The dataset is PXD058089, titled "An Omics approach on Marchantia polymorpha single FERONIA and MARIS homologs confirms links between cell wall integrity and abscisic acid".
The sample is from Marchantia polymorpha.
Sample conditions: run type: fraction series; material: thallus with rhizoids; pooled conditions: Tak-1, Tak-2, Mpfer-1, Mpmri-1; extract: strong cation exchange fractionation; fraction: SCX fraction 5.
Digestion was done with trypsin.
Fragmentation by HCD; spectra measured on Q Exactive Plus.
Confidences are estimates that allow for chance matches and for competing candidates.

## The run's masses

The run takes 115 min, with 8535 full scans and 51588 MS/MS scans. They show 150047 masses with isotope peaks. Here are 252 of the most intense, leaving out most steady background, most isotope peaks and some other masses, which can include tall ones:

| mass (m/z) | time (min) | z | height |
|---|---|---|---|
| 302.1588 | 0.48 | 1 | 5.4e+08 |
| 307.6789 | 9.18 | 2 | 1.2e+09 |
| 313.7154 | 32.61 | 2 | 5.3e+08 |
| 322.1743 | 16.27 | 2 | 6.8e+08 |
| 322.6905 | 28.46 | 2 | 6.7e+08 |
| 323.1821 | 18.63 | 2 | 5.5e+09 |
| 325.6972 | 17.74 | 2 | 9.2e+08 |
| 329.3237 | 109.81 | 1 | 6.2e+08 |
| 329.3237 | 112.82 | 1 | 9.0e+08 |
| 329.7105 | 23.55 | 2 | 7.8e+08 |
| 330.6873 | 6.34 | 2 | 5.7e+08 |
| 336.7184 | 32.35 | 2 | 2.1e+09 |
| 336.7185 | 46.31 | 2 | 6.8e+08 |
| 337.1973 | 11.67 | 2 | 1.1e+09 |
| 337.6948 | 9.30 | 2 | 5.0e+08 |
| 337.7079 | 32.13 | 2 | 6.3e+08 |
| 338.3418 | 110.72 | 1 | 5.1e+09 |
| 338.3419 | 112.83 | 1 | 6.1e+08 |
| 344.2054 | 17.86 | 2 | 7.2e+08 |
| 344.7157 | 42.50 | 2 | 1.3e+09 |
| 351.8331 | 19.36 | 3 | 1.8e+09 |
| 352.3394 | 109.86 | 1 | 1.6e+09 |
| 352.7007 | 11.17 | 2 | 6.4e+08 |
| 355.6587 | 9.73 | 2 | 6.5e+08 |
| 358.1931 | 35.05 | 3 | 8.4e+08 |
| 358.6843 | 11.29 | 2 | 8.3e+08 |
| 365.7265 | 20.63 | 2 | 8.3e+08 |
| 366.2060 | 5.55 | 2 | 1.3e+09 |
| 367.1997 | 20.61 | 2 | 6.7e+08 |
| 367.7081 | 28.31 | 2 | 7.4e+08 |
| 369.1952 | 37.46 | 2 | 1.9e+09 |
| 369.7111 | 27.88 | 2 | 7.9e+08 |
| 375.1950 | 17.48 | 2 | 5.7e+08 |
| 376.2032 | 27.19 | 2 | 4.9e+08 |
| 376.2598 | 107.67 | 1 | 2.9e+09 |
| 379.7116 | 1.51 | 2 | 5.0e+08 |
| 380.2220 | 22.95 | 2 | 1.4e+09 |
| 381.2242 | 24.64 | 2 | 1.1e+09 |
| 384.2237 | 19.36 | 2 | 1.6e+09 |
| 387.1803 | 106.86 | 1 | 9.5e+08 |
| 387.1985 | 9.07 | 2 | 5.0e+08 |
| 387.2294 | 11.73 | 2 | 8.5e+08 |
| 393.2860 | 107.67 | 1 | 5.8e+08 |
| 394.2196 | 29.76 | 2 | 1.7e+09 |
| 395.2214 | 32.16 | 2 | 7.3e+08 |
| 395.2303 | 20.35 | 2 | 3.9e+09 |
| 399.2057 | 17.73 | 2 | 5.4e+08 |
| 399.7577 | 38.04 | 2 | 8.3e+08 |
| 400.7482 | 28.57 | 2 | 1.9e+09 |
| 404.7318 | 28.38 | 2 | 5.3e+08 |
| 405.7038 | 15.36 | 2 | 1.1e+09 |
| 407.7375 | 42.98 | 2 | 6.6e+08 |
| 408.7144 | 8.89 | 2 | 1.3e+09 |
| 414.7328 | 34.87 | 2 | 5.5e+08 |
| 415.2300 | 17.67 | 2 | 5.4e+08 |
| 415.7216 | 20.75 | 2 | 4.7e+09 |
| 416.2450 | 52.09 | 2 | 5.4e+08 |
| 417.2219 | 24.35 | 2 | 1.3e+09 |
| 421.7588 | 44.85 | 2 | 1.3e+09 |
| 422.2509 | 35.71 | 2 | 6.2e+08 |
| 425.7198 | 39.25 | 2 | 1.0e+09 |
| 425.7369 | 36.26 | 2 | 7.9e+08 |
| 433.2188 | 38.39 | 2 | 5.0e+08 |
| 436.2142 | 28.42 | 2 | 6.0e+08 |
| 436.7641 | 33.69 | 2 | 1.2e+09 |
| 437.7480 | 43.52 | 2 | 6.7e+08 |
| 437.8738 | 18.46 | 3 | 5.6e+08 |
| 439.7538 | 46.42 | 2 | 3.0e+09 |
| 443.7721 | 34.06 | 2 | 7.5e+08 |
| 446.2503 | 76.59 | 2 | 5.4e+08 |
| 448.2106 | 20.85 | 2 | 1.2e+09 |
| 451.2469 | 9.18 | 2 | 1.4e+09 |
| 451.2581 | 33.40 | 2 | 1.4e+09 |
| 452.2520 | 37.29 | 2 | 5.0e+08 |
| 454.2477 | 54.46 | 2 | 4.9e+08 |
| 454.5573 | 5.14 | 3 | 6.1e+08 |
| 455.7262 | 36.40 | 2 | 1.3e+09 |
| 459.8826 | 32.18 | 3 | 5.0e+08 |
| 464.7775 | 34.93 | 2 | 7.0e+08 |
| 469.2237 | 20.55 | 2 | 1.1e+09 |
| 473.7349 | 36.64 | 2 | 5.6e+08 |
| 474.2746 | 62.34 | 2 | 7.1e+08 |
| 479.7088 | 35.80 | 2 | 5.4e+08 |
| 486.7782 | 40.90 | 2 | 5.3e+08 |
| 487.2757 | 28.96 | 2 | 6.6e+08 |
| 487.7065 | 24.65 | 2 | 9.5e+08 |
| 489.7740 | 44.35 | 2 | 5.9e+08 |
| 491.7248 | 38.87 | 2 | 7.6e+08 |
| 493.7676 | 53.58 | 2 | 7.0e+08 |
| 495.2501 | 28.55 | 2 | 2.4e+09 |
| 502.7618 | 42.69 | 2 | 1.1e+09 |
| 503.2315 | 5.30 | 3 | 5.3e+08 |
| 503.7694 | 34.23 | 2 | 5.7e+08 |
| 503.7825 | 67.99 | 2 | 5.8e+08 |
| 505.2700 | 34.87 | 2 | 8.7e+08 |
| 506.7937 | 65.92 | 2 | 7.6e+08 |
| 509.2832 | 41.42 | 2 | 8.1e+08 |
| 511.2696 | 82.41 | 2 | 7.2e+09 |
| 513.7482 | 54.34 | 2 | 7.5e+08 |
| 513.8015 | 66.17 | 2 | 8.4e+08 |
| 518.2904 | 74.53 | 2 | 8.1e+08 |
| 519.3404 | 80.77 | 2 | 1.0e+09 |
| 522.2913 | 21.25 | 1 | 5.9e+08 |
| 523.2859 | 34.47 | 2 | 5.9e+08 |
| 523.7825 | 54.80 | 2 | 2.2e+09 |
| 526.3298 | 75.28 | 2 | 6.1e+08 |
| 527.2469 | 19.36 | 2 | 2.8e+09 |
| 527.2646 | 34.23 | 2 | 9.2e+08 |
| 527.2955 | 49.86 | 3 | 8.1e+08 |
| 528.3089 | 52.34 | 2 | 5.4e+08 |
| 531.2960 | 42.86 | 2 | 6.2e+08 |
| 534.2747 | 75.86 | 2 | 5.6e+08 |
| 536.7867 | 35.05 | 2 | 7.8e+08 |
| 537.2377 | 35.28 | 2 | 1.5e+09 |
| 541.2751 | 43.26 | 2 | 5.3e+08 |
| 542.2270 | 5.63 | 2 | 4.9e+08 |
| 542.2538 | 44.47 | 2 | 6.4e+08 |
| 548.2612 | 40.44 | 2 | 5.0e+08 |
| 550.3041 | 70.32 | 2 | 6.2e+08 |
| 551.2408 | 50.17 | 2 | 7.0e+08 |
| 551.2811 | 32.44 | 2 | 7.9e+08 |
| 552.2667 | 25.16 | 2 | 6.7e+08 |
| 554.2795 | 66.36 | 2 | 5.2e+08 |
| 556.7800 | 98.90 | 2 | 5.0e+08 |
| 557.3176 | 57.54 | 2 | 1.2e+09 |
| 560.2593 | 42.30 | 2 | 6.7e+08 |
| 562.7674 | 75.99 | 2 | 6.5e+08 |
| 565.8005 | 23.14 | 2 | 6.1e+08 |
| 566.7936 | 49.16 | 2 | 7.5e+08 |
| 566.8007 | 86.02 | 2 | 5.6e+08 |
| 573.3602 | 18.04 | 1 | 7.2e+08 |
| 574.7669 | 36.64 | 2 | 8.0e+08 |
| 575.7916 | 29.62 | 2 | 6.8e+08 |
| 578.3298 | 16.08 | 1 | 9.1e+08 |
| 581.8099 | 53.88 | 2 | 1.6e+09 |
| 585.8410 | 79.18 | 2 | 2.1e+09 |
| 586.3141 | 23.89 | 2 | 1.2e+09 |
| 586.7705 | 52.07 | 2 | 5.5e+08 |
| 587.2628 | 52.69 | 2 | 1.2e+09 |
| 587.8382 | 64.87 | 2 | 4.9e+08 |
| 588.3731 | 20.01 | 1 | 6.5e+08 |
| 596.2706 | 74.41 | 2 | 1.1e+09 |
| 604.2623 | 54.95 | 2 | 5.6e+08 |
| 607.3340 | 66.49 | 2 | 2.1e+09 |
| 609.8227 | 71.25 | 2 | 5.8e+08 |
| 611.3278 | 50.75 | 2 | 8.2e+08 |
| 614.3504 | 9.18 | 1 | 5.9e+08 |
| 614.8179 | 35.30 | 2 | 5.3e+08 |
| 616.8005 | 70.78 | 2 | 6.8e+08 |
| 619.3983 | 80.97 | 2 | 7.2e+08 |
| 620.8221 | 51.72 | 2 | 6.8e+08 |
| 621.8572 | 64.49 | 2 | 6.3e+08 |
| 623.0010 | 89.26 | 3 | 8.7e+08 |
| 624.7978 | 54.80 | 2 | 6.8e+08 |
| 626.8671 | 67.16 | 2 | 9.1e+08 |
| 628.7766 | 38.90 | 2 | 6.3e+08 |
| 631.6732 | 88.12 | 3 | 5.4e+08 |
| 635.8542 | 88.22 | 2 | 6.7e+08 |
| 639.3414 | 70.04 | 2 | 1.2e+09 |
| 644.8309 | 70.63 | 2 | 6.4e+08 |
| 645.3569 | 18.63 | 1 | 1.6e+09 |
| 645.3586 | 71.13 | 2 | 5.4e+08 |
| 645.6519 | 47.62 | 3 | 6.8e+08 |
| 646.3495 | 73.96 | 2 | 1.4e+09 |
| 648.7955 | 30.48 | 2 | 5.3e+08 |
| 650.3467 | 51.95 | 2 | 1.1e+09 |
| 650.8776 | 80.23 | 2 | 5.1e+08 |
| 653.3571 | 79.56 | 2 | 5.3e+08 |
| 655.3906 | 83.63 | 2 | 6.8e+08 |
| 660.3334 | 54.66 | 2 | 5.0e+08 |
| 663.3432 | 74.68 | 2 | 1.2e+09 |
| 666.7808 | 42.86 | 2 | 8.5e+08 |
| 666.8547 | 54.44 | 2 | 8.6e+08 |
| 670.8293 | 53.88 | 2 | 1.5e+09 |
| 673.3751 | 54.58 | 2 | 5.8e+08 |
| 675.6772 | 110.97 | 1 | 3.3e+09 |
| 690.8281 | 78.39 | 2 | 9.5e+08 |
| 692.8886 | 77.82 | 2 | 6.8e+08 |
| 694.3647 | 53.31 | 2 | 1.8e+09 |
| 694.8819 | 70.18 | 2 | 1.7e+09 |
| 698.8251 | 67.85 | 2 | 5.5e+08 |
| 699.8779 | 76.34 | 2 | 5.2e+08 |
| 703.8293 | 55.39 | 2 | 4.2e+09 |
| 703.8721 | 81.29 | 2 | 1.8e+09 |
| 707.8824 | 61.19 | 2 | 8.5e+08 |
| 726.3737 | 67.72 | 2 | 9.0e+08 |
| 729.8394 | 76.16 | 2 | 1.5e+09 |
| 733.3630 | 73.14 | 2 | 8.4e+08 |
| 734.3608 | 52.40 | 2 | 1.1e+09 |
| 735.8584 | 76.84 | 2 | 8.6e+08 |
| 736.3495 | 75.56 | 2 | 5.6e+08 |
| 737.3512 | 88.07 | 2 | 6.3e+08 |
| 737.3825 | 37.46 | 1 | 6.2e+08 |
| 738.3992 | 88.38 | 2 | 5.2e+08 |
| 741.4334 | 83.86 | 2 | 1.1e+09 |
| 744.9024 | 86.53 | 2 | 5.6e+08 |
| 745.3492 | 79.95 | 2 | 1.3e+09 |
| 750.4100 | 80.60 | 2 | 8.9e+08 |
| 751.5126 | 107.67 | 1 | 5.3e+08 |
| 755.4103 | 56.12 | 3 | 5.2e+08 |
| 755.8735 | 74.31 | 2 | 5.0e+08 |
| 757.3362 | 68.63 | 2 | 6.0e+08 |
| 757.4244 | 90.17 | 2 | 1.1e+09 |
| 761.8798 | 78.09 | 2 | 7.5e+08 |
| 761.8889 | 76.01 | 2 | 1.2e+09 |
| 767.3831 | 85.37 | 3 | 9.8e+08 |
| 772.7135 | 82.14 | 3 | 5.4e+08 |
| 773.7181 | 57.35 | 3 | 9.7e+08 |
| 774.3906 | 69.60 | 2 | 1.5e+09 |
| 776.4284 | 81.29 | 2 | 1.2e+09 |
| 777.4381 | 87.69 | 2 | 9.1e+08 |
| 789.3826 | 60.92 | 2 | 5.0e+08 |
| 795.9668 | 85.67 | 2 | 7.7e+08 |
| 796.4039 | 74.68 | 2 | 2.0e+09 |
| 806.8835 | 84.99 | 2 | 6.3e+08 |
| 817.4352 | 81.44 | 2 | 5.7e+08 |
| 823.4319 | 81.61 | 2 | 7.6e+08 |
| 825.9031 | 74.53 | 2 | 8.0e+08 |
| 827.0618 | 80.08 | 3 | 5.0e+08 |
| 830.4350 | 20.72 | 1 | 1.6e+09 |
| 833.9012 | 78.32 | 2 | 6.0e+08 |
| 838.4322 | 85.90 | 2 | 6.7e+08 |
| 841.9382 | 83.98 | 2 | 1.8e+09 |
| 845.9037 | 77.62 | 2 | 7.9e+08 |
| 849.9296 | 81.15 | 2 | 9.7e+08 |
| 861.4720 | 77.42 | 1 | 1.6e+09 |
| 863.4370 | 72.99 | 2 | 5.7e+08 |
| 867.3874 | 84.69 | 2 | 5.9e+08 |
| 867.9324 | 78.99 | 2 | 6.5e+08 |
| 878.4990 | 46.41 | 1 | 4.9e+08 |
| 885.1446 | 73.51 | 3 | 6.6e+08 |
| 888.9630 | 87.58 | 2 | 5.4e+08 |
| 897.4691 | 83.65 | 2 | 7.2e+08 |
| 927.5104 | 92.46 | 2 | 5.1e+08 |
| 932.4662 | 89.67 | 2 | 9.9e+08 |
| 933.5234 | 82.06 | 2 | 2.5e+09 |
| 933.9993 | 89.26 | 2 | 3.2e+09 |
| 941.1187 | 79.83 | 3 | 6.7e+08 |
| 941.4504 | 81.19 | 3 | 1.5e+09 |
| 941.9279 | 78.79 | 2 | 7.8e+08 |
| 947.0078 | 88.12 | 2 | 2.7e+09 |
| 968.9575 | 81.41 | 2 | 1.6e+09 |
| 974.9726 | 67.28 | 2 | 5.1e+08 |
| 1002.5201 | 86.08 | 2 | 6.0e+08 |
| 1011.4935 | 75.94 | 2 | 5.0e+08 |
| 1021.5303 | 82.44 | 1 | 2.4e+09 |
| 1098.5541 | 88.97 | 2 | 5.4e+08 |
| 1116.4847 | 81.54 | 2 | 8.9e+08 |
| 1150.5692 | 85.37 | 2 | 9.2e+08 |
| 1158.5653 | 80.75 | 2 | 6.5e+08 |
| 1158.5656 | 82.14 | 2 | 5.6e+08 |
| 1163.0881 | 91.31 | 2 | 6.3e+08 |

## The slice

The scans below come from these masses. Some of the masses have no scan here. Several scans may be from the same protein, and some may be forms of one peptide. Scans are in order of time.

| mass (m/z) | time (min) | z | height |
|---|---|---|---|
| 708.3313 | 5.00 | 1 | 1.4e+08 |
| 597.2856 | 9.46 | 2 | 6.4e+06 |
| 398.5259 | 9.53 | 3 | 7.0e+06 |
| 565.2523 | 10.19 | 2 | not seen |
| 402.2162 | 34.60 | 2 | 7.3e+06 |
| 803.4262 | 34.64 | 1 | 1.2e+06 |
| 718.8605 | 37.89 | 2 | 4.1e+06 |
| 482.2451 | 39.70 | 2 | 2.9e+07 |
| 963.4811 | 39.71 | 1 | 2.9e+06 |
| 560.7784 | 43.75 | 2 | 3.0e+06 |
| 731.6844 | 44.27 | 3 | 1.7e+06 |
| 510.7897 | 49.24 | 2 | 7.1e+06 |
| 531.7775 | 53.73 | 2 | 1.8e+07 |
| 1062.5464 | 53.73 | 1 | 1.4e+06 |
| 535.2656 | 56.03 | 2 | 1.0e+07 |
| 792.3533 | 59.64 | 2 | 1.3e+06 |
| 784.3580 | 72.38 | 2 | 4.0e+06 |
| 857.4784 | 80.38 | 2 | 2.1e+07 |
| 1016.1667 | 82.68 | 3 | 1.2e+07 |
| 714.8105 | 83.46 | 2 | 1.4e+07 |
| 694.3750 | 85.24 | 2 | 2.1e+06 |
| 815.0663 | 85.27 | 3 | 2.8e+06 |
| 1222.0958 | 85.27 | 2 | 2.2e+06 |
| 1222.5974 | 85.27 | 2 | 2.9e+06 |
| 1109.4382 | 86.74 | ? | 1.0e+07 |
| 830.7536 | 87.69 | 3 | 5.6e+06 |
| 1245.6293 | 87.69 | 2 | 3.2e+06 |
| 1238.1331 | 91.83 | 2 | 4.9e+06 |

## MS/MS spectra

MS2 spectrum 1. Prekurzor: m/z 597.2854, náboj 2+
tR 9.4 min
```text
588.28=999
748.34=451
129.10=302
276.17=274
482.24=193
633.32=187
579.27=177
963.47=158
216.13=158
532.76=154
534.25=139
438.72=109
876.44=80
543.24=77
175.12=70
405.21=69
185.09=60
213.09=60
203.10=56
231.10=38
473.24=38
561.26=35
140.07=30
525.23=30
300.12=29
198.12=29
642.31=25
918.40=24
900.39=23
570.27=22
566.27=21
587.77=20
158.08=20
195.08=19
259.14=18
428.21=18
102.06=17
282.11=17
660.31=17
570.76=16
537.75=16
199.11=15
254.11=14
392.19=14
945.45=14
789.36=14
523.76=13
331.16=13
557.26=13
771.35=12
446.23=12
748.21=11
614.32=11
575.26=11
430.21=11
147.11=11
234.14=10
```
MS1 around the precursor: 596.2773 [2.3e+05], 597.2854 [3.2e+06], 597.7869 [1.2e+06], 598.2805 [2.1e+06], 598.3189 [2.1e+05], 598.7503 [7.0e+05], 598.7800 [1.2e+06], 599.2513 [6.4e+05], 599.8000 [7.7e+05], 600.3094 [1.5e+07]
Rank 1: ETSKDVEETR [99%]
Source protein: TATA element modulatory factor 1 TATA binding domain-containing protein (MARPO_0013s0180, A0A2R6XIP2)
Assignments:
parent-H2O++	588.28
y6	748.34
y2	276.17
y8++	482.24
y5	633.32
y8	963.47
int. SK	216.13
y9++	532.76
y4	534.25
y7++	438.72
y7	876.44
b5-H2O	543.24
y1	175.12
y3	405.21
b2-H2O	213.09
a2	203.10
b2	231.10
y8-H2O++	473.24
b3-H2O	300.12
int. SK-H2O	198.12
b6-H2O	642.31
b8	918.40
b8-H2O	900.39
y2-NH3	259.14
b4-H2O	428.21
a1	102.06
b6	660.31
y8-H2O	945.45
b7	789.36
y9-H2O++	523.76
int. SKD	331.16
b7-H2O	771.35
b4	446.23
y7-NH3++	430.21

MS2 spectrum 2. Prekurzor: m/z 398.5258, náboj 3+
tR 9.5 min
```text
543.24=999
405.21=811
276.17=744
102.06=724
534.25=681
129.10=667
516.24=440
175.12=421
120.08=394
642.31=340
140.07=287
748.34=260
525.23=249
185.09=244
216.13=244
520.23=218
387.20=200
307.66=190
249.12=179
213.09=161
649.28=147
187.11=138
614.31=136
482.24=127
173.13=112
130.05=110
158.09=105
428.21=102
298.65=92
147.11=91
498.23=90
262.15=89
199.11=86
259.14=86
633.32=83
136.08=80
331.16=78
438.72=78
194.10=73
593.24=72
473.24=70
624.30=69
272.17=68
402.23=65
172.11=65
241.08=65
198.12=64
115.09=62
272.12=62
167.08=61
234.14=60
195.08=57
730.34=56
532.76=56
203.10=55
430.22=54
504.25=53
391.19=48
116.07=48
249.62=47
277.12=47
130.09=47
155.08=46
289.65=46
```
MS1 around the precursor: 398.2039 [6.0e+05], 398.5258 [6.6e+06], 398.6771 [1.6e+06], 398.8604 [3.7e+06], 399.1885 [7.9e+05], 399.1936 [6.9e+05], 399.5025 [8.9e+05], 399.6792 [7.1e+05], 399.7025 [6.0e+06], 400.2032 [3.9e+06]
The same neutral mass as scan 1, in a different charge state and at about the same time. Recurring here: scan 1's y2, y3, y4, y5, y6, y7++, y8++ and y9++.
Rank 1: ETSKDVEETR [99%]
Source protein: TATA element modulatory factor 1 TATA binding domain-containing protein (MARPO_0013s0180, A0A2R6XIP2)
Assignments:
b5-H2O	543.24
y3	405.21
y2	276.17
a1	102.06
y4	534.25
y4-H2O	516.24
y1	175.12
b6-H2O	642.31
y6	748.34
int. SK	216.13
y3-H2O	387.20
b2-H2O	213.09
y8++	482.24
y1-NH3	158.09
b4-H2O	428.21
y2-NH3	259.14
y5	633.32
int. SKD	331.16
y7++	438.72
y3-H2O++	194.10
y8-H2O++	473.24
int. SK-H2O	198.12
b5-H2O++	272.12
y6-H2O	730.34
y9++	532.76
a2	203.10

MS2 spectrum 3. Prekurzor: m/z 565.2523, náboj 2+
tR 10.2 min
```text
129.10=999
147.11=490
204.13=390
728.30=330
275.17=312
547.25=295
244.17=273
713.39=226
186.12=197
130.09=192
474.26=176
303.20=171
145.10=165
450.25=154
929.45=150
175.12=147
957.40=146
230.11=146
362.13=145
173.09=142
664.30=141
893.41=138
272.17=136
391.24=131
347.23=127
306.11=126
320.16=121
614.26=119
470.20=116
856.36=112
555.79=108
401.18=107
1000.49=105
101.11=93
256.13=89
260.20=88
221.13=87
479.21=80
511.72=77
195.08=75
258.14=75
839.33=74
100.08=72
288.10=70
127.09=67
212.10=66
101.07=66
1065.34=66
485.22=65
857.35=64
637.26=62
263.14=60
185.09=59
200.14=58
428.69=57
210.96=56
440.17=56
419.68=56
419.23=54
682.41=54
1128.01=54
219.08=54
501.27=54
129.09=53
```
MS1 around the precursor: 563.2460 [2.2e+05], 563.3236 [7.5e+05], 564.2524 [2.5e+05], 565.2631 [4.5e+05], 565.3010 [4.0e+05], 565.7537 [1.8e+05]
Rank 1: ATTQNEM[Oxidation]YR [99%]
Source protein: TATA element modulatory factor 1 TATA binding domain-containing protein (MARPO_0013s0180, A0A2R6XIP2)
Assignments:
y5	728.30
a2	145.10
y1	175.12
y7	957.40
b2	173.09
y5-CH4SO	664.30
y7-CH4SO	893.41
y4	614.26
y7-H2O++	470.20
y6	856.36
b3-H2O	256.13
y7++	479.21
y6-NH3	839.33
Imm-Q	101.07
y3	485.22
y6++	428.69
y6-H2O++	419.68

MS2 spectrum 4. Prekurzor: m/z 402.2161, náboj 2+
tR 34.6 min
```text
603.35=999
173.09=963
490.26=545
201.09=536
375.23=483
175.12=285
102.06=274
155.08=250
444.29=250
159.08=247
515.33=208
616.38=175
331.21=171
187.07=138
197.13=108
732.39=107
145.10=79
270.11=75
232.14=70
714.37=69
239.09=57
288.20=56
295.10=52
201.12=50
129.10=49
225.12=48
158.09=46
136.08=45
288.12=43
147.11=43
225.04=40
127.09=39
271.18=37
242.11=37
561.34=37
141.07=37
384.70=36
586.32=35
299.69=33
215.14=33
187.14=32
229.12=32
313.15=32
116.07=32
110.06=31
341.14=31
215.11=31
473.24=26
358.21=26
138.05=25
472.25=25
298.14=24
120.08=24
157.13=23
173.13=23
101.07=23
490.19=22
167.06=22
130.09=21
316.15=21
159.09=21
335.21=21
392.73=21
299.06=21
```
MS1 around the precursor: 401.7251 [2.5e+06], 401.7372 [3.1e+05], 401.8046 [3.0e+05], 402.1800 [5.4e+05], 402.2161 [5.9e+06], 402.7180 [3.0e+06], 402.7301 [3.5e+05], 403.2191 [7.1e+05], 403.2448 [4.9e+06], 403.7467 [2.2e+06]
Rank 1: AELDSLR [99%]
Source protein: TATA element modulatory factor 1 TATA binding domain-containing protein (MARPO_0013s0180, A0A2R6XIP2)
Assignments:
y5	603.35
a2	173.09
y4	490.26
b2	201.09
y3	375.23
y1	175.12
Imm-E	102.06
y6	732.39
y6-H2O	714.37
y2	288.20
int. SL	201.12
y1-NH3	158.09
y2-NH3	271.18
y5-NH3	586.32
int. LD	229.12
y4-NH3	473.24
y3-NH3	358.21
y4-H2O	472.25
int. LDS-H2O	298.14
int. LDS	316.15

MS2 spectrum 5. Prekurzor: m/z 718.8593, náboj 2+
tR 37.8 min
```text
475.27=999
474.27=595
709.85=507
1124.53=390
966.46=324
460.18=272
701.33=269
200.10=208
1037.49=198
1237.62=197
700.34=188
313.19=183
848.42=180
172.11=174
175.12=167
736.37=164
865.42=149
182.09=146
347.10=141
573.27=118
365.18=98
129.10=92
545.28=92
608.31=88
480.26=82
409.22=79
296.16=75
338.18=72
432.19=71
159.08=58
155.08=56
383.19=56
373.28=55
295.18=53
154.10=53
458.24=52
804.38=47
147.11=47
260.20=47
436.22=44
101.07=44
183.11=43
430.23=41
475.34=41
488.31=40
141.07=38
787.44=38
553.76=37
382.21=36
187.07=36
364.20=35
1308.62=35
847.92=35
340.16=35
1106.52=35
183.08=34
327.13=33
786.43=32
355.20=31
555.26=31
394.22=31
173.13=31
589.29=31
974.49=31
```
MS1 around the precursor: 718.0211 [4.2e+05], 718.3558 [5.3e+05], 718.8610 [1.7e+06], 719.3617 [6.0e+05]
Rank 1: QALSATEQQAAYR [99%]
Source protein: TATA element modulatory factor 1 TATA binding domain-containing protein (MARPO_0013s0180, A0A2R6XIP2)
Assignments:
parent-H2O++	709.85
y10	1124.53
y8	966.46
b2	200.10
y9	1037.49
y11	1237.62
b3	313.19
a2	172.11
y1	175.12
y6	736.37
y7	865.42
b2-H2O	182.09
y5	608.31
y4	480.26
y3	409.22
b3-NH3	296.16
y2	338.18
int. SA	159.08
b4-NH3	383.19
b3-H2O	295.18
a1	101.07
int. SA-H2O	141.07
y10-H2O++	553.76
b4-H2O	382.21
y10-H2O	1106.52
b2-NH3	183.08

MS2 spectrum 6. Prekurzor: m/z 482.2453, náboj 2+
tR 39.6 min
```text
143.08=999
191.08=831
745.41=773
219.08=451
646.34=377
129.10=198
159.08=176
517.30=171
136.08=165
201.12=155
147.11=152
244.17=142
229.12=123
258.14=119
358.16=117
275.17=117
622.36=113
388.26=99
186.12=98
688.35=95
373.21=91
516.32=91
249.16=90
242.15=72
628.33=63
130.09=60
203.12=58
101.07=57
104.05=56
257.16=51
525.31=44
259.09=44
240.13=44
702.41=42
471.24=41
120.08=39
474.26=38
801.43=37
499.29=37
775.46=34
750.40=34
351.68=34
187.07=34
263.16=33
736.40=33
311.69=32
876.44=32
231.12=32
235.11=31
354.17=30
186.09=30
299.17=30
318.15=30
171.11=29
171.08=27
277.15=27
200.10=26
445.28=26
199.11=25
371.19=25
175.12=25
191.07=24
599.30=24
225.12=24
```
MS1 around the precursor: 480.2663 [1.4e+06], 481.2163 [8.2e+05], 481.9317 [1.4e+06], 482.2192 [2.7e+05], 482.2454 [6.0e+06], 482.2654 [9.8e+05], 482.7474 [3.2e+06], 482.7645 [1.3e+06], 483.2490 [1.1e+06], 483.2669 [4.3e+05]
Rank 1: SMVEELQK [99%]
Source protein: AB hydrolase-1 domain-containing protein (Mp_3g14960, A0AAF6B0X9)
Assignments:
a2	191.08
y6	745.41
b2	219.08
y5	646.34
y1-H2O	129.10
y4	517.30
int. VE-CO	201.12
y1	147.11
int. VE	229.12
y2-NH3	258.14
int. VEE	358.16
y2	275.17
y3	388.26
y6++	373.21
int. LQ	242.15
y5-H2O	628.33
y1-NH3	130.09
int. MV-CO	203.12
Imm-Q	101.07
Imm-M	104.05
y2-H2O	257.16
int. EE	259.09
int. VEEL	471.24
y4-H2O	499.29
y7	876.44
int. MV	231.12
b3	318.15
int. ELQ	371.19

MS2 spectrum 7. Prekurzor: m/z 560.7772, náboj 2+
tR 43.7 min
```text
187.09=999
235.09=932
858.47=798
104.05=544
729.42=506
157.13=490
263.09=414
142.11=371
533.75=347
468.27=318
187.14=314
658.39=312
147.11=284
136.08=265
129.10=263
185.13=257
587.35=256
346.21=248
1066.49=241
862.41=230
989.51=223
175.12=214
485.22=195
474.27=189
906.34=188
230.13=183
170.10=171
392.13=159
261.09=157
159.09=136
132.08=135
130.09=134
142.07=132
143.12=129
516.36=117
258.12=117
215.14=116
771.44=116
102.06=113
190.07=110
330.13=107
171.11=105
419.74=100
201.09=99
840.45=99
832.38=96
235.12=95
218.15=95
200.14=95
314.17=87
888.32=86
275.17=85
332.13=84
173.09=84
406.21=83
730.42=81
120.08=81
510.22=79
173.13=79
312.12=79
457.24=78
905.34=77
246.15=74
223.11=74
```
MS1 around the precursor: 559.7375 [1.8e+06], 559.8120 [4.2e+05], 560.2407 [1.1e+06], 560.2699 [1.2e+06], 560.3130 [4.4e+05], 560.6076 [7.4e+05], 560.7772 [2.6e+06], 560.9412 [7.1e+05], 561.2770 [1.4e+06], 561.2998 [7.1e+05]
Rank 1: MMEAALQGAAK [99%]
Source protein: TATA element modulatory factor 1 TATA binding domain-containing protein (MARPO_0013s0180, A0A2R6XIP2)
Assignments:
a2	235.09
y9	858.47
Imm-M	104.05
y8	729.42
b2	263.09
y7	658.39
y1	147.11
y1-H2O	129.10
y6	587.35
y4	346.21
y10	989.51
y5	474.27
b3	392.13
y1-NH3	130.09
Imm-E	102.06
y9-H2O	840.45
y2	218.15
y2-H2O	200.14
int. MEA	332.13
y5-NH3	457.24

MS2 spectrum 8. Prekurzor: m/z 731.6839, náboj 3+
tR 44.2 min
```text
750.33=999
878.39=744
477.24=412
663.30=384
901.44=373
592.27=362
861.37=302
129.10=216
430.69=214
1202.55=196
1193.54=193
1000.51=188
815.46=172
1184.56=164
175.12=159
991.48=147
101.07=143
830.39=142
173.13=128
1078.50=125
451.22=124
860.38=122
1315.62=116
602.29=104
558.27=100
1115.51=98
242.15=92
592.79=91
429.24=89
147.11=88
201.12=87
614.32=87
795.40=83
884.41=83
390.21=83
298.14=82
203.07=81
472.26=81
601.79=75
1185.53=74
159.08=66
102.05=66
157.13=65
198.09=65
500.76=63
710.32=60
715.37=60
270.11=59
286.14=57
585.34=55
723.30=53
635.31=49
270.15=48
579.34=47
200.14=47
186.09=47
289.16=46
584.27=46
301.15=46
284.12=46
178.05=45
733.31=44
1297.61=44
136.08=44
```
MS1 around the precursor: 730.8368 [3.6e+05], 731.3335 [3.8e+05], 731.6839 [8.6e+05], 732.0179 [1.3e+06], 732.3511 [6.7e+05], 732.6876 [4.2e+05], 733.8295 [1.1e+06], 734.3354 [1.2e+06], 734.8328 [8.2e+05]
Rank 1: KNSVGQTDAVDSLQSADSTNR [99%]
Source protein: TATA element modulatory factor 1 TATA binding domain-containing protein (MARPO_0013s0180, A0A2R6XIP2)
Assignments:
y7	750.33
y8	878.39
y4	477.24
y6	663.30
b9	901.44
y5	592.27
y8-NH3	861.37
y8-H2O++	430.69
b12	1202.55
y11	1193.54
b10	1000.51
b12-H2O	1184.56
y1	175.12
y9	991.48
Imm-Q	101.07
b8	830.39
int. SL-CO	173.13
y10	1078.50
b9++	451.22
y8-H2O	860.38
b12++ iso1	602.29
b11++	558.27
b11	1115.51
int. LQ	242.15
b12-H2O++	592.79
b4	429.24
int. SL	201.12
b6	614.32
b9-NH3	884.41
y3	390.21
int. DS	203.07
b12++	601.79
b12-NH3	1185.53
int. SA	159.08
b10++	500.76
b7	715.37
int. DAV	286.14
int. GQ	186.09
y2	289.16
int. NSV	301.15
y7-NH3	733.31
b13-H2O	1297.61

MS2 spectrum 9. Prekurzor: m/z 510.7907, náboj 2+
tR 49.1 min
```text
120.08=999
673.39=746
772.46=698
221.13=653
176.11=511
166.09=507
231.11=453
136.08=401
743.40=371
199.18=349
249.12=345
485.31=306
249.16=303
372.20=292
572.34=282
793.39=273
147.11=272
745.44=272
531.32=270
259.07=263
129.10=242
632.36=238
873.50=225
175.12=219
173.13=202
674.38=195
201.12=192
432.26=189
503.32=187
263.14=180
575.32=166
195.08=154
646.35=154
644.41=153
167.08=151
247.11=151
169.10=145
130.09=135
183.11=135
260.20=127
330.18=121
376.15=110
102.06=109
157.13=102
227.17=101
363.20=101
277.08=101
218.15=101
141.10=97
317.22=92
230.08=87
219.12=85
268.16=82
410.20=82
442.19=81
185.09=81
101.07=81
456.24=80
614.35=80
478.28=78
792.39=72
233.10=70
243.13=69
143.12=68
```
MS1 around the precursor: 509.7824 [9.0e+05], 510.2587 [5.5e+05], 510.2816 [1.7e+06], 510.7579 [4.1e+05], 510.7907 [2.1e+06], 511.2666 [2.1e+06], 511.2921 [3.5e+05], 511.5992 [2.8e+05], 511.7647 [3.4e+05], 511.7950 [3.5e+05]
Rank 1: FTVTSPAVAK [99%]
Source protein: TATA element modulatory factor 1 TATA binding domain-containing protein (MARPO_0013s0180, A0A2R6XIP2)
Assignments:
Imm-F	120.08
y7	673.39
y8	772.46
a2	221.13
b2-H2O	231.11
b2	249.12
y5	485.31
y6	572.34
y1	147.11
y1-H2O	129.10
y9	873.50
y2-NH3	201.12
y1-NH3	130.09
b3-H2O	330.18
y2	218.15
y3	317.22
int. PAV	268.16

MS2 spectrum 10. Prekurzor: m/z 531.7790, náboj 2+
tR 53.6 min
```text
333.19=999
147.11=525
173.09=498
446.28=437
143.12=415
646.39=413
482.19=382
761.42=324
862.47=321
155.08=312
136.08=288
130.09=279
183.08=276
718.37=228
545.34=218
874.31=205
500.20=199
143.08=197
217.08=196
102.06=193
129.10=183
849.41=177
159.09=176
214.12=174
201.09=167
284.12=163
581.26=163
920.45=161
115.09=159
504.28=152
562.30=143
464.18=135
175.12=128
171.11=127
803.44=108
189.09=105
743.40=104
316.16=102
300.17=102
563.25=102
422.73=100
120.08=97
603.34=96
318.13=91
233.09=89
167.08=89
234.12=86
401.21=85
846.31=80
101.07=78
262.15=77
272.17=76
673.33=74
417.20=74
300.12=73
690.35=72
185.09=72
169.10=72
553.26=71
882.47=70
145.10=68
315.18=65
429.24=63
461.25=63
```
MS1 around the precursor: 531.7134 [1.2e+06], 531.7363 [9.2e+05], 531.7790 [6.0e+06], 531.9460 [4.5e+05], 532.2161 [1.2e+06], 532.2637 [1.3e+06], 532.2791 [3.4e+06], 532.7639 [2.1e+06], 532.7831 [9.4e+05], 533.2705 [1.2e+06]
Rank 1: EATDTVIWK [99%]
Source protein: beta-aspartyl-peptidase (AXG93_1474s1070, A0A176WBQ3)
Assignments:
y2	333.19
y1	147.11
a2	173.09
y3	446.28
y5	646.39
y6	761.42
y7	862.47
y1-NH3	130.09
b2-H2O	183.08
y4	545.34
b5-H2O	500.20
int. TD	217.08
a1	102.06
y1-H2O	129.10
Imm-W	159.09
b2	201.09
b3-H2O	284.12
int. TD-CO	189.09
y6-H2O	743.40
y2-NH3	316.16
int. IW	300.17
y7-H2O++	422.73
int. TDT	318.13
int. IW-CO	272.17
int. TDTV	417.20
int. TDT-H2O	300.12
y2-H2O	315.18
int. DTVI	429.24

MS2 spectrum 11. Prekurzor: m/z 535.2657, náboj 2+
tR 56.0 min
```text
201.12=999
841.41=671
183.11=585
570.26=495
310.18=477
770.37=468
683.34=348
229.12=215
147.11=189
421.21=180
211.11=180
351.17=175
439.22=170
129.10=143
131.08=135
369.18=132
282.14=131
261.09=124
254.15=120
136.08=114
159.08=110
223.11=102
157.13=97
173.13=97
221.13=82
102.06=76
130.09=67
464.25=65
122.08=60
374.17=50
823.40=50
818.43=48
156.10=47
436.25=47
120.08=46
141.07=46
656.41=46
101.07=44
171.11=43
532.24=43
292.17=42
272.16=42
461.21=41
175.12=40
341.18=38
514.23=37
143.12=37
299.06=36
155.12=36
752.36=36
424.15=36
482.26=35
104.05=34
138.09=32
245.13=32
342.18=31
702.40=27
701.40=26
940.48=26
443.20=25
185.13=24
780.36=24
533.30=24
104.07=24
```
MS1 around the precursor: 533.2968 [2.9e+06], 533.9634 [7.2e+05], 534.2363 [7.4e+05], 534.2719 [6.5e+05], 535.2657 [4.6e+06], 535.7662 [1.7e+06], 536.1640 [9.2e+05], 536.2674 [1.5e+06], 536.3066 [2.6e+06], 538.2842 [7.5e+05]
Rank 1: EVASLMEYK [99%]
Source protein: beta-aspartyl-peptidase (AXG93_1474s1070, A0A176WBQ3)
Assignments:
a2	201.12
y7	841.41
y4	570.26
y2	310.18
y6	770.37
y5	683.34
b2	229.12
y1	147.11
y7++	421.21
b2-H2O	211.11
y3	439.22
y1-H2O	129.10
int. AS-CO	131.08
b4-H2O	369.18
b3-H2O	282.14
int. ME	261.09
Imm-Y	136.08
int. AS	159.08
a1	102.06
y1-NH3	130.09
int. LME	374.17
y7-H2O	823.40
int. AS-H2O	141.07
int. VA	171.11
y2-H2O	292.17
a3	272.16
int. SLME	461.21
int. VA-CO	143.12
y6-H2O	752.36
int. MEY	424.15
b5-H2O	482.26
Imm-M	104.05
int. LM	245.13
y5++	342.18
y8	940.48

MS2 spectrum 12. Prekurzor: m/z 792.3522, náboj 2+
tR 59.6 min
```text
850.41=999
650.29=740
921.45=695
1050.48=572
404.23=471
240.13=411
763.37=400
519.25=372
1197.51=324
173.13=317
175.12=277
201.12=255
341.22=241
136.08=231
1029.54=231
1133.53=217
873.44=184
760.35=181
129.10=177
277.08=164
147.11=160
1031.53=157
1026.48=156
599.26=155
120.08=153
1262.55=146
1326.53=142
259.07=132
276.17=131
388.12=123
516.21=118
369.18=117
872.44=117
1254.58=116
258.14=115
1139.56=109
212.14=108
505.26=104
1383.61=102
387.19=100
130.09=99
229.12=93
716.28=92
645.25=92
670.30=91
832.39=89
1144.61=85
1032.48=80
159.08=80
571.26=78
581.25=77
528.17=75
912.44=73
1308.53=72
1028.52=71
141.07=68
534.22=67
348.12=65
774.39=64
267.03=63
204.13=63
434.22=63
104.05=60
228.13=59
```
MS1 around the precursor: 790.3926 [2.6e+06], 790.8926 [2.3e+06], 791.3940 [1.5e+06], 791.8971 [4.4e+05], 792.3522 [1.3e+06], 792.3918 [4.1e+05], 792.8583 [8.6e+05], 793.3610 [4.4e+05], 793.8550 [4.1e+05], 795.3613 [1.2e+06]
Rank 1: GTVEM[Oxidation]EASIMDGATR [99%]
Source protein: beta-aspartyl-peptidase (AXG93_1474s1070, A0A176WBQ3)
Assignments:
y8	850.41
y6	650.29
y9	921.45
y10	1050.48
y4	404.23
b3-H2O	240.13
y7	763.37
y5	519.25
y11	1197.51
int. TV-CO	173.13
y1	175.12
int. TV	201.12
int. EM[Oxidation]	277.08
y11++	599.26
int. EM[Oxidation]-H2O	259.07
y2	276.17
b5-H2O	516.21
b4-H2O	369.18
b3	258.14
b4	387.19
int. VE	229.12
b7-H2O	716.28
b6-H2O	645.25
y8-H2O	832.39
y10-H2O	1032.48
b2	159.08
b13	1308.53
b2-H2O	141.07
b5	534.22
int. M[Oxidation]EA	348.12
Imm-M	104.05

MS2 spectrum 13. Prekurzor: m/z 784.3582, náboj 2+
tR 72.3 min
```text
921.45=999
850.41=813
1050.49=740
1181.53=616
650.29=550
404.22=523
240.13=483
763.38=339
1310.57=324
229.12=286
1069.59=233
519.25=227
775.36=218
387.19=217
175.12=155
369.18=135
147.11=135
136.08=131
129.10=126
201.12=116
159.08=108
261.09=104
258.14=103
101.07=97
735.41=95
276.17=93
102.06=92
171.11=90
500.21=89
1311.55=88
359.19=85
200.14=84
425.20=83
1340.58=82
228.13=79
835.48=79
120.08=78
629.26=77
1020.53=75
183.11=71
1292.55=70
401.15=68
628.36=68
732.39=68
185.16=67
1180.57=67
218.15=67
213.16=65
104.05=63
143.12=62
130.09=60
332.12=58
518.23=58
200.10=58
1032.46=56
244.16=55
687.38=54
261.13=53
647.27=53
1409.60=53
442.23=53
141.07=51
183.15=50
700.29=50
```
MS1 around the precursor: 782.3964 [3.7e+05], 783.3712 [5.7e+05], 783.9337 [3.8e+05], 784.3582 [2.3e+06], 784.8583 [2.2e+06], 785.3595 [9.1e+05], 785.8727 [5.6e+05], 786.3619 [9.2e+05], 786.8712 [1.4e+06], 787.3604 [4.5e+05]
Compared with scan 12, this peptide measures about 15.99 Da lighter. Recurring here: that scan's y2, y4, y5, y6, y7, y8, y9 and y10. Moved by the same mass: scan 12's b5 to 518.23, b13 to 1292.55, y11 to 1181.53.
Rank 1: GTVEMEASIMDGATR [99%]
Source protein: beta-aspartyl-peptidase (AXG93_1474s1070, A0A176WBQ3)
Assignments:
y9	921.45
y8	850.41
y10	1050.49
y11	1181.53
y6	650.29
y4	404.22
b3-H2O	240.13
y7	763.38
y12	1310.57
int. VE	229.12
y5	519.25
b4	387.19
y1	175.12
b4-H2O	369.18
int. TV	201.12
b2	159.08
int. EM	261.09
b3	258.14
y2	276.17
Imm-E	102.06
b5-H2O	500.21
a4	359.19
b6-H2O	629.26
int. TV-H2O	183.11
b13	1292.55
Imm-M	104.05
int. MEA	332.12
b5	518.23
b6	647.27
b2-H2O	141.07
b7-H2O	700.29

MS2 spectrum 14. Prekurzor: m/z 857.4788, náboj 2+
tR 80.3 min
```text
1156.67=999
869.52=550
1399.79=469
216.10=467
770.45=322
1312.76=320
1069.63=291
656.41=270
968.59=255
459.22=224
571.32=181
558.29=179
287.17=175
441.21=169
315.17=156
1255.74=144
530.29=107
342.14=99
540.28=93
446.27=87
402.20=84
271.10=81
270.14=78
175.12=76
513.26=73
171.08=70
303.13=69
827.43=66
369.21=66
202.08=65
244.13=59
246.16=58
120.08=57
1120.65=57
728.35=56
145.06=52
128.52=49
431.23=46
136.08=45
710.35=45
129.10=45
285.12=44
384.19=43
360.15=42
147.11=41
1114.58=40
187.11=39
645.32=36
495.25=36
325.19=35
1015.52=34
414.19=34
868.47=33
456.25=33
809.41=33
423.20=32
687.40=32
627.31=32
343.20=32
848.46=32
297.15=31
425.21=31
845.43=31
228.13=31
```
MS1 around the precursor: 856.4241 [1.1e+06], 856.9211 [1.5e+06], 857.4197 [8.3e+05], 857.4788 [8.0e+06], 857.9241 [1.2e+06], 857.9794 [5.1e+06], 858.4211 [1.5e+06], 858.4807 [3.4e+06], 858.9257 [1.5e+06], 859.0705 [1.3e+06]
Rank 1: SGAVSGVSTVVNPISLAR [99%]
Source protein: beta-aspartyl-peptidase (AXG93_1474s1070, A0A176WBQ3)
Assignments:
y11	1156.67
y8	869.52
y14	1399.79
b3	216.10
y7	770.45
y13	1312.76
y10	1069.63
y6	656.41
y9	968.59
b6	459.22
b7	558.29
a4	287.17
b6-H2O	441.21
b4	315.17
y12	1255.74
a7	530.29
b7-H2O	540.28
y4	446.27
b5	402.20
y1	175.12
b10-H2O	827.43
int. VSG	244.13
y2	246.16
b9-H2O	728.35
b2	145.06
a6	431.23
b5-H2O	384.19
int. VS	187.11
b8	645.32
int. NPI	325.19
b8-H2O	627.31
int. VSGV	343.20
parent-H2O++	848.46
b4-H2O	297.15
b10	845.43
int. GAV	228.13

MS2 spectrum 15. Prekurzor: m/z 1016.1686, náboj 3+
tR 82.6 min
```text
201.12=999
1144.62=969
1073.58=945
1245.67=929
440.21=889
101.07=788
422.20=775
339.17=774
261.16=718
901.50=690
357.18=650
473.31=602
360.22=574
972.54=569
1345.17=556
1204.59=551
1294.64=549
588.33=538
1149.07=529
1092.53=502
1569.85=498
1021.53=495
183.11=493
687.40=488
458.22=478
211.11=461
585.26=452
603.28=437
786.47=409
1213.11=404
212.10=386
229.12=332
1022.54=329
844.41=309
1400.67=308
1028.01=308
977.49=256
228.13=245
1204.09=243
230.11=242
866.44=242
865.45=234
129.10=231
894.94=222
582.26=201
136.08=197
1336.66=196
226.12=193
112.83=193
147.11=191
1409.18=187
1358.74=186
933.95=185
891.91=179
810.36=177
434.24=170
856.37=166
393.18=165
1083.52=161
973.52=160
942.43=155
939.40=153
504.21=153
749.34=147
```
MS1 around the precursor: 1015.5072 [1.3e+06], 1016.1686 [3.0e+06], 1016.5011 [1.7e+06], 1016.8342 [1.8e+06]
Rank 1: EVQTYQLETSHC[Carbamidomethyl]PNLTATADVVDIVNK with an M+1 precursor [99%]
Source protein: AB hydrolase-1 domain-containing protein (Mp_3g14960, A0AAF6B0X9)
Assignments:
a2	201.12
y11	1144.62
y10	1073.58
y12	1245.67
b4-H2O	440.21
Imm-Q	101.07
b3-H2O	339.17
y2	261.16
y8	901.50
b3	357.18
y4	473.31
y3	360.22
y9	972.54
y24++	1345.17
y22-NH3++	1204.59
y23++	1294.64
y5	588.33
y21++	1149.07
b9	1092.53
y15	1569.85
y6	687.40
b4	458.22
b2-H2O	211.11
b5-H2O	603.28
y7	786.47
y22++	1213.11
int. PN	212.10
b2	229.12
b7-H2O	844.41
y25-NH3++	1400.67
y19++	1028.01
y18++	977.49
int. VQ	228.13
y22-H2O++	1204.09
int. QT	230.11
y16++	865.45
y1-H2O	129.10
Imm-Y	136.08
y24-NH3++	1336.66
y1	147.11
y25++	1409.18
y13	1358.74
b15-H2O++	891.91
int. QTY	393.18
y20-H2O++	1083.52
b16-H2O++	942.43
b6	749.34

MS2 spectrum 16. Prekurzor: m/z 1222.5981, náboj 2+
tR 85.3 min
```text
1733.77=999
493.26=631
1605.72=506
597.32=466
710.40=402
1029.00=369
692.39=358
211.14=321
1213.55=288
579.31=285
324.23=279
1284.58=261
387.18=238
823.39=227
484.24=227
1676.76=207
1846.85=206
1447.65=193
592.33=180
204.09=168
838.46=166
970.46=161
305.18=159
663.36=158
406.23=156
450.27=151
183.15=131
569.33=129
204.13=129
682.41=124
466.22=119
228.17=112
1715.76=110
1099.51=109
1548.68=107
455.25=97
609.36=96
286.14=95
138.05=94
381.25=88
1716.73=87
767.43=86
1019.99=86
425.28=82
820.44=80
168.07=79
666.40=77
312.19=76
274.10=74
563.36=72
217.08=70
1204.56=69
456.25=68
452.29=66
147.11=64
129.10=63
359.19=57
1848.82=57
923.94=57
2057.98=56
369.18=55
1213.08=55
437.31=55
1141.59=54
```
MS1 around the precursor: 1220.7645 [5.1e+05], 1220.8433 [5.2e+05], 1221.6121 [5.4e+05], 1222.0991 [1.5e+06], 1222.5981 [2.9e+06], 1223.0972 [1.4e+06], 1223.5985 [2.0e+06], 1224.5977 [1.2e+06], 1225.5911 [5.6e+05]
Rank 1: IGDTPLIGAGTYANEFC[Carbamidomethyl]AVSTTGK with an M+1 precursor [99%]
Source protein: beta-aspartyl-peptidase (AXG93_1474s1070, A0A176WBQ3)
Assignments:
y17	1733.77
y5	493.26
y15	1605.72
b6	597.32
b7	710.40
y20++	1029.00
b7-H2O	692.39
int. PL	211.14
y11	1213.55
b6-H2O	579.31
int. PLI	324.23
y12	1284.58
b4	387.18
y8	823.39
b5	484.24
y16	1676.76
y18	1846.85
y13	1447.65
y6	592.33
b9	838.46
y9	970.46
y3	305.18
y7	663.36
y4	406.23
int. PL-CO	183.15
y2	204.13
a7	682.41
b5-H2O	466.22
y17-H2O	1715.76
y10	1099.51
y14	1548.68
b3	286.14
int. PLIG	381.25
y17-NH3	1716.73
b8	767.43
y20-H2O++	1019.99
int. TPLI	425.28
b9-H2O	820.44
int. TPL	312.19
int. GDT	274.10
int. DT	217.08
a5	456.25
int. PLIGA	452.29
y1	147.11
y1-H2O	129.10
a4	359.19
y18++	923.94
b4-H2O	369.18
parent-H2O++	1213.08
b12-H2O	1141.59

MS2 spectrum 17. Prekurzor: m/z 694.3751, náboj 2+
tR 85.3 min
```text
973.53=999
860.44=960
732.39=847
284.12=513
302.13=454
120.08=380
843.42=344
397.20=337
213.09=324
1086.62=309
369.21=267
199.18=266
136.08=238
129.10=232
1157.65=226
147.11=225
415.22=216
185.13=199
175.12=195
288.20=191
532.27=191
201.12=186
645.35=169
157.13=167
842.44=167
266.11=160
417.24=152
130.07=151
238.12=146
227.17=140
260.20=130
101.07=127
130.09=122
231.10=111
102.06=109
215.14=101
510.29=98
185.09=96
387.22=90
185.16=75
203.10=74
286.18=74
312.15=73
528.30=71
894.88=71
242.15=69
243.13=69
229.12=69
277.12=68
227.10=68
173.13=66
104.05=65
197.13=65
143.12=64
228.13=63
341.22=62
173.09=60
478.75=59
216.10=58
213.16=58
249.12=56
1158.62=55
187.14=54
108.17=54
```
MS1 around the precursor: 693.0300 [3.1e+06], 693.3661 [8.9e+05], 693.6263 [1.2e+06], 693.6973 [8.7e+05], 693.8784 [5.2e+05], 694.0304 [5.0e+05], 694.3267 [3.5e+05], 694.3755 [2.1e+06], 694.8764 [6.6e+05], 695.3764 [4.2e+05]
Rank 1: ETALLQSLDELR [99%]
Source protein: TATA element modulatory factor 1 TATA binding domain-containing protein (MARPO_0013s0180, A0A2R6XIP2)
Assignments:
y8	973.53
y7	860.44
y6	732.39
b3-H2O	284.12
b3	302.13
y7-NH3	843.42
b4-H2O	397.20
b2-H2O	213.09
y9	1086.62
int. LL-CO	199.18
y10	1157.65
b4	415.22
int. AL	185.13
y1	175.12
y2	288.20
y4	532.27
int. SL	201.12
y5	645.35
int. AL-CO	157.13
y7-H2O	842.44
y3	417.24
int. LL	227.17
Imm-Q	101.07
b2	231.10
a1	102.06
int. EL-CO	215.14
b5-H2O	510.29
a4	387.22
a2	203.10
int. TAL	286.18
b5	528.30
int. LQ	242.15
int. EL	243.13
int. LD	229.12
int. SL-CO	173.13
int. TA	173.09
y8-NH3++	478.75
int. QS	216.10

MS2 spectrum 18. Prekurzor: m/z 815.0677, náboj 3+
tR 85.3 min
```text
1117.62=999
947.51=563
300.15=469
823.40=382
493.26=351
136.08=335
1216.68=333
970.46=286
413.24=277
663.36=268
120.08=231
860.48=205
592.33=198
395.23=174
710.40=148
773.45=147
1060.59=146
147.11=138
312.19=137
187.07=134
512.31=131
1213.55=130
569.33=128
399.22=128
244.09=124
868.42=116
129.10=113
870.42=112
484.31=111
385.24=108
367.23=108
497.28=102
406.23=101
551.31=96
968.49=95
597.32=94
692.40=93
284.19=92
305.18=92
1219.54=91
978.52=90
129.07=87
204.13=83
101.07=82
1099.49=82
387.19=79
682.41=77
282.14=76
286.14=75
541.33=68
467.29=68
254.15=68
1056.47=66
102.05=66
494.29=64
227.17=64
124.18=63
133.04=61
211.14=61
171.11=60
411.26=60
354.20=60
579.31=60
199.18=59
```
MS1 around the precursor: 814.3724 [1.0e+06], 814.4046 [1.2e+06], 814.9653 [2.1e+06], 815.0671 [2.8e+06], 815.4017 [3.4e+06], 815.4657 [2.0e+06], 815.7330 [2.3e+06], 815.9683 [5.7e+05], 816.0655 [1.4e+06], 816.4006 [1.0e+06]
Rank 1: IGDTPLIGAGTYANEFC[Carbamidomethyl]AVSTTGK [99%]
Source protein: beta-aspartyl-peptidase (AXG93_1474s1070, A0A176WBQ3)
Assignments:
y8	823.40
y5	493.26
Imm-Y	136.08
y9	970.46
y7	663.36
Imm-F	120.08
y6	592.33
b7	710.40
y1	147.11
int. TPL	312.19
y11	1213.55
y1-H2O	129.10
y4	406.23
b6	597.32
b7-H2O	692.40
int. LIG	284.19
y3	305.18
b11-H2O	978.52
y2	204.13
b4	387.19
b3	286.14
Imm-E	102.05
Imm-C(cam)	133.04
b2	171.11
b6-H2O	579.31
Another precursor seems to contribute: EGLLVGISSGAATAAAIK (2+, m/z 814.97): b2 187.07, b3 300.15, b4 413.24, b5 512.31, b6 569.33, b7 682.41, y9 773.45, y10 860.48, y11 947.51, y12 1060.59, y13 1117.62, y14 1216.68

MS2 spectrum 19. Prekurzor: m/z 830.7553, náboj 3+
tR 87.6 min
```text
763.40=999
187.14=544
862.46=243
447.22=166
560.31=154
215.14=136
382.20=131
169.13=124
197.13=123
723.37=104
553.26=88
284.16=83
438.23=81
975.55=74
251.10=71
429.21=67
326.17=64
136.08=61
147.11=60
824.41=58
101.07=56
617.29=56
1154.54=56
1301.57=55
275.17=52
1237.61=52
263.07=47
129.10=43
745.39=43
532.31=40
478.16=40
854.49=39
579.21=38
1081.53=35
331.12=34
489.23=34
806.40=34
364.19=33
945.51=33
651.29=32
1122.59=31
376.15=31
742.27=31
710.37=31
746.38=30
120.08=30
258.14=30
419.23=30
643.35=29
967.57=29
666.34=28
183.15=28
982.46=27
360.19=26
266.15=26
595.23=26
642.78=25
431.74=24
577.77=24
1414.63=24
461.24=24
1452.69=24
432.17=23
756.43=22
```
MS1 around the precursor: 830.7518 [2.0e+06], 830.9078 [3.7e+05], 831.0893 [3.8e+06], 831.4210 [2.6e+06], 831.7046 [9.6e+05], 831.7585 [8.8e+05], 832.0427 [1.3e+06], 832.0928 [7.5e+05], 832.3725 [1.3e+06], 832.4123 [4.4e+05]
Rank 1: TIPVSYIYTSQDM[Oxidation]IVPLDYQK [99%]
Source protein: AB hydrolase-1 domain-containing protein (Mp_3g14960, A0AAF6B0X9)
Assignments:
y6	763.40
a2	187.14
y7	862.46
int. PVSY	447.22
int. PVSYI	560.31
b2	215.14
y6++	382.20
b2-H2O	197.13
int. PVSYIY	723.37
y4	553.26
int. PVS	284.16
y3	438.23
y8	975.55
int. SY	251.10
int. PLD	326.17
Imm-Y	136.08
y1	147.11
Imm-Q	101.07
int. PLDYQ	617.29
y2	275.17
y10	1237.61
int. DM[Oxidation]	263.07
y1-H2O	129.10
y6-H2O	745.39
int. SQDM[Oxidation]	478.16
int. SQD	331.12
int. PLDY	489.23
int. SYI	364.19
y9	1122.59
int. DM[Oxidation]I	376.15
y2-NH3	258.14
b6-H2O	643.35
y5	666.34
int. M[Oxidation]IV	360.19
int. PVS-H2O	266.15
y7++	431.74
y12	1452.69
int. TSQD	432.17
b7-H2O	756.43

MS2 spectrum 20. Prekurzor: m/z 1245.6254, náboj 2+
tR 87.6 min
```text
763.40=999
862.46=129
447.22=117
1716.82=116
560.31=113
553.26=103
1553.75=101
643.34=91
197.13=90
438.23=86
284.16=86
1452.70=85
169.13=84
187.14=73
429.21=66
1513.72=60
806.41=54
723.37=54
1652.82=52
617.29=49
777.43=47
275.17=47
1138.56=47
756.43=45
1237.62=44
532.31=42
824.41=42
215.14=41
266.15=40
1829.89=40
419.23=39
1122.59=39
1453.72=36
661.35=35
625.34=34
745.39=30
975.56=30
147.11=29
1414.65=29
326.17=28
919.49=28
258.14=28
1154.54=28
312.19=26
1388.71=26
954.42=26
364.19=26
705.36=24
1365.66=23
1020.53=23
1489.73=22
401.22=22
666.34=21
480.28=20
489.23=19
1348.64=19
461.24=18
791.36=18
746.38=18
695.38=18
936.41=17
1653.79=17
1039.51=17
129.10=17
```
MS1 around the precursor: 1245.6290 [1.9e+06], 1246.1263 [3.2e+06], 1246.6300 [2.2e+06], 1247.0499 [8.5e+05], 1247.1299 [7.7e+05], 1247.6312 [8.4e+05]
The same neutral mass as scan 19, in a different charge state and at about the same time. The peaks in common include scan 19's y4, y5, y6, y7, y8, y9, y10 and y12.
Rank 1: TIPVSYIYTSQDM[Oxidation]IVPLDYQK [99%]
Source protein: AB hydrolase-1 domain-containing protein (Mp_3g14960, A0AAF6B0X9)
Assignments:
y6	763.40
y7	862.46
int. PVSY	447.22
y14	1716.82
int. PVSYI	560.31
y4	553.26
y13	1553.75
b6-H2O	643.34
b2-H2O	197.13
y3	438.23
int. PVS	284.16
y12	1452.70
a2	187.14
int. PVSYIY	723.37
y14-CH4SO	1652.82
int. PLDYQ	617.29
y2	275.17
y19++	1138.56
b7-H2O	756.43
y10	1237.62
b2	215.14
int. PVS-H2O	266.15
y15	1829.89
y9	1122.59
b6	661.35
y6-H2O	745.39
y8	975.56
y1	147.11
int. PLD	326.17
b8-H2O	919.49
y2-NH3	258.14
b3	312.19
y12-CH4SO	1388.71
int. SYI	364.19
y11	1365.66
b9-H2O	1020.53
y5	666.34
b5-H2O	480.28
int. PLDY	489.23
y11-NH3	1348.64
y6-NH3	746.38
y1-H2O	129.10

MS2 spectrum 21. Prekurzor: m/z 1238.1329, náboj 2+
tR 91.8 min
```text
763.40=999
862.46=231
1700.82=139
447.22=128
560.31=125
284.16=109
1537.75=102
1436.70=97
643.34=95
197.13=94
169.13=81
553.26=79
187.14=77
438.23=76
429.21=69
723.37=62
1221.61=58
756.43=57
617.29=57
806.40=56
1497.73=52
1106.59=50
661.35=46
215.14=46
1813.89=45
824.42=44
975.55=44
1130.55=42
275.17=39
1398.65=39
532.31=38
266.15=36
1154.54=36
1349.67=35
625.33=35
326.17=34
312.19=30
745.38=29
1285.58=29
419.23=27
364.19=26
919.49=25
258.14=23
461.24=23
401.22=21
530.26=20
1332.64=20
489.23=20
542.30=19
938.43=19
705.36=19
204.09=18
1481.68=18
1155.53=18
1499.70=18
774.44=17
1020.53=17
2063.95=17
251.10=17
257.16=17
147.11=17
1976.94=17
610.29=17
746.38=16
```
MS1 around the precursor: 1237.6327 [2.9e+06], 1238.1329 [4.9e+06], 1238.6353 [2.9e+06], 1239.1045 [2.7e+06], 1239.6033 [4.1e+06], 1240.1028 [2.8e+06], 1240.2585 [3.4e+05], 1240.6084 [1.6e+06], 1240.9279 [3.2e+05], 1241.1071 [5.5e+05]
Rank 1: TIPVSYIYTSQDMIVPLDYQK with an M+1 precursor [99%]
Source protein: AB hydrolase-1 domain-containing protein (Mp_3g14960, A0AAF6B0X9)
Assignments:
y6	763.40
y7	862.46
y14	1700.82
int. PVSY	447.22
int. PVSYI	560.31
int. PVS	284.16
y13	1537.75
y12	1436.70
b6-H2O	643.34
b2-H2O	197.13
y4	553.26
a2	187.14
y3	438.23
int. PVSYIY	723.37
y10	1221.61
b7-H2O	756.43
int. PLDYQ	617.29
y9	1106.59
b6	661.35
b2	215.14
y15	1813.89
y8	975.55
y19++	1130.55
y2	275.17
int. PVS-H2O	266.15
y11	1349.67
int. PLD	326.17
b3	312.19
y6-H2O	745.38
int. SYI	364.19
b8-H2O	919.49
y2-NH3	258.14
y11-NH3	1332.64
int. PLDY	489.23
b13	1499.70
b7	774.44
b9-H2O	1020.53
int. SY	251.10
y2-H2O	257.16
y1	147.11

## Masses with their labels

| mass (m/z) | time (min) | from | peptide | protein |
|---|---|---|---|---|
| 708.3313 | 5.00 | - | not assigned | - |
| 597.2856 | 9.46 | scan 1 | ETSKDVEETR | TATA element modulatory factor 1 TATA binding domain-containing protein (A0A2R6XIP2) |
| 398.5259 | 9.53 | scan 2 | ETSKDVEETR | TATA element modulatory factor 1 TATA binding domain-containing protein (A0A2R6XIP2) |
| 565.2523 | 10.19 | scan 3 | ATTQNEM[Oxidation]YR | TATA element modulatory factor 1 TATA binding domain-containing protein (A0A2R6XIP2) |
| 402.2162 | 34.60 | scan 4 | AELDSLR | TATA element modulatory factor 1 TATA binding domain-containing protein (A0A2R6XIP2) |
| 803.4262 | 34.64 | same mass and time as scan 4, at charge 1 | AELDSLR | TATA element modulatory factor 1 TATA binding domain-containing protein (A0A2R6XIP2) |
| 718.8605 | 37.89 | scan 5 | QALSATEQQAAYR | TATA element modulatory factor 1 TATA binding domain-containing protein (A0A2R6XIP2) |
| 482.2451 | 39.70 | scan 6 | SMVEELQK | AB hydrolase-1 domain-containing protein (A0AAF6B0X9) |
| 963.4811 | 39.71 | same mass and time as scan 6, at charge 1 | SMVEELQK | AB hydrolase-1 domain-containing protein (A0AAF6B0X9) |
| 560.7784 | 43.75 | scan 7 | MMEAALQGAAK | TATA element modulatory factor 1 TATA binding domain-containing protein (A0A2R6XIP2) |
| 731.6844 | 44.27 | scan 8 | KNSVGQTDAVDSLQSADSTNR | TATA element modulatory factor 1 TATA binding domain-containing protein (A0A2R6XIP2) |
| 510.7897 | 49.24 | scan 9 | FTVTSPAVAK | TATA element modulatory factor 1 TATA binding domain-containing protein (A0A2R6XIP2) |
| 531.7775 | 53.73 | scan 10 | EATDTVIWK | beta-aspartyl-peptidase (A0A176WBQ3) |
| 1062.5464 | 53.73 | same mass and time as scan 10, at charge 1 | EATDTVIWK | beta-aspartyl-peptidase (A0A176WBQ3) |
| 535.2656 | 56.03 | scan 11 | EVASLMEYK | beta-aspartyl-peptidase (A0A176WBQ3) |
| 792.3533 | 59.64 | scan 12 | GTVEM[Oxidation]EASIMDGATR | beta-aspartyl-peptidase (A0A176WBQ3) |
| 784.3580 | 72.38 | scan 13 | GTVEMEASIMDGATR | beta-aspartyl-peptidase (A0A176WBQ3) |
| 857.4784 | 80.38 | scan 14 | SGAVSGVSTVVNPISLAR | beta-aspartyl-peptidase (A0A176WBQ3) |
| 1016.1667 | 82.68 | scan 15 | EVQTYQLETSHC[Carbamidomethyl]PNLTATADVVDIVNK with an M+1 precursor | AB hydrolase-1 domain-containing protein (A0AAF6B0X9) |
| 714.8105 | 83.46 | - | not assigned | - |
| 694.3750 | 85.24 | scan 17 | ETALLQSLDELR | TATA element modulatory factor 1 TATA binding domain-containing protein (A0A2R6XIP2) |
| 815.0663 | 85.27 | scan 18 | IGDTPLIGAGTYANEFC[Carbamidomethyl]AVSTTGK | beta-aspartyl-peptidase (A0A176WBQ3) |
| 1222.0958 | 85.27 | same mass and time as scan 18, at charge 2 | IGDTPLIGAGTYANEFC[Carbamidomethyl]AVSTTGK | beta-aspartyl-peptidase (A0A176WBQ3) |
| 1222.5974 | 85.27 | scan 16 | IGDTPLIGAGTYANEFC[Carbamidomethyl]AVSTTGK with an M+1 precursor | beta-aspartyl-peptidase (A0A176WBQ3) |
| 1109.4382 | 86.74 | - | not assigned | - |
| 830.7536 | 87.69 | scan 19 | TIPVSYIYTSQDM[Oxidation]IVPLDYQK | AB hydrolase-1 domain-containing protein (A0AAF6B0X9) |
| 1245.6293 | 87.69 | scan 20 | TIPVSYIYTSQDM[Oxidation]IVPLDYQK | AB hydrolase-1 domain-containing protein (A0AAF6B0X9) |
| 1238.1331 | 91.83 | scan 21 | TIPVSYIYTSQDMIVPLDYQK with an M+1 precursor | AB hydrolase-1 domain-containing protein (A0AAF6B0X9) |

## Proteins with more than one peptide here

- Scans 1, 2, 3, 4, 5, 7, 8, 9 and 17: 8 peptides of TATA element modulatory factor 1 TATA binding domain-containing protein (MARPO_0013s0180, A0A2R6XIP2). These scans cover residues 217-237, 241-260, 323-333, 535-559, 877-885 and 896-902 of its 954 residues.
- Scans 6, 15, 19, 20 and 21: 3 peptides of AB hydrolase-1 domain-containing protein (Mp_3g14960, A0AAF6B0X9). These scans cover residues 196-224 and 228-254 of its 257 residues.
- Scans 10, 11, 12, 13, 14, 16 and 18: 5 peptides of beta-aspartyl-peptidase (AXG93_1474s1070, A0A176WBQ3). These scans cover residues 77-91, 93-110, 241-264, 276-284 and 290-298 of its 387 residues.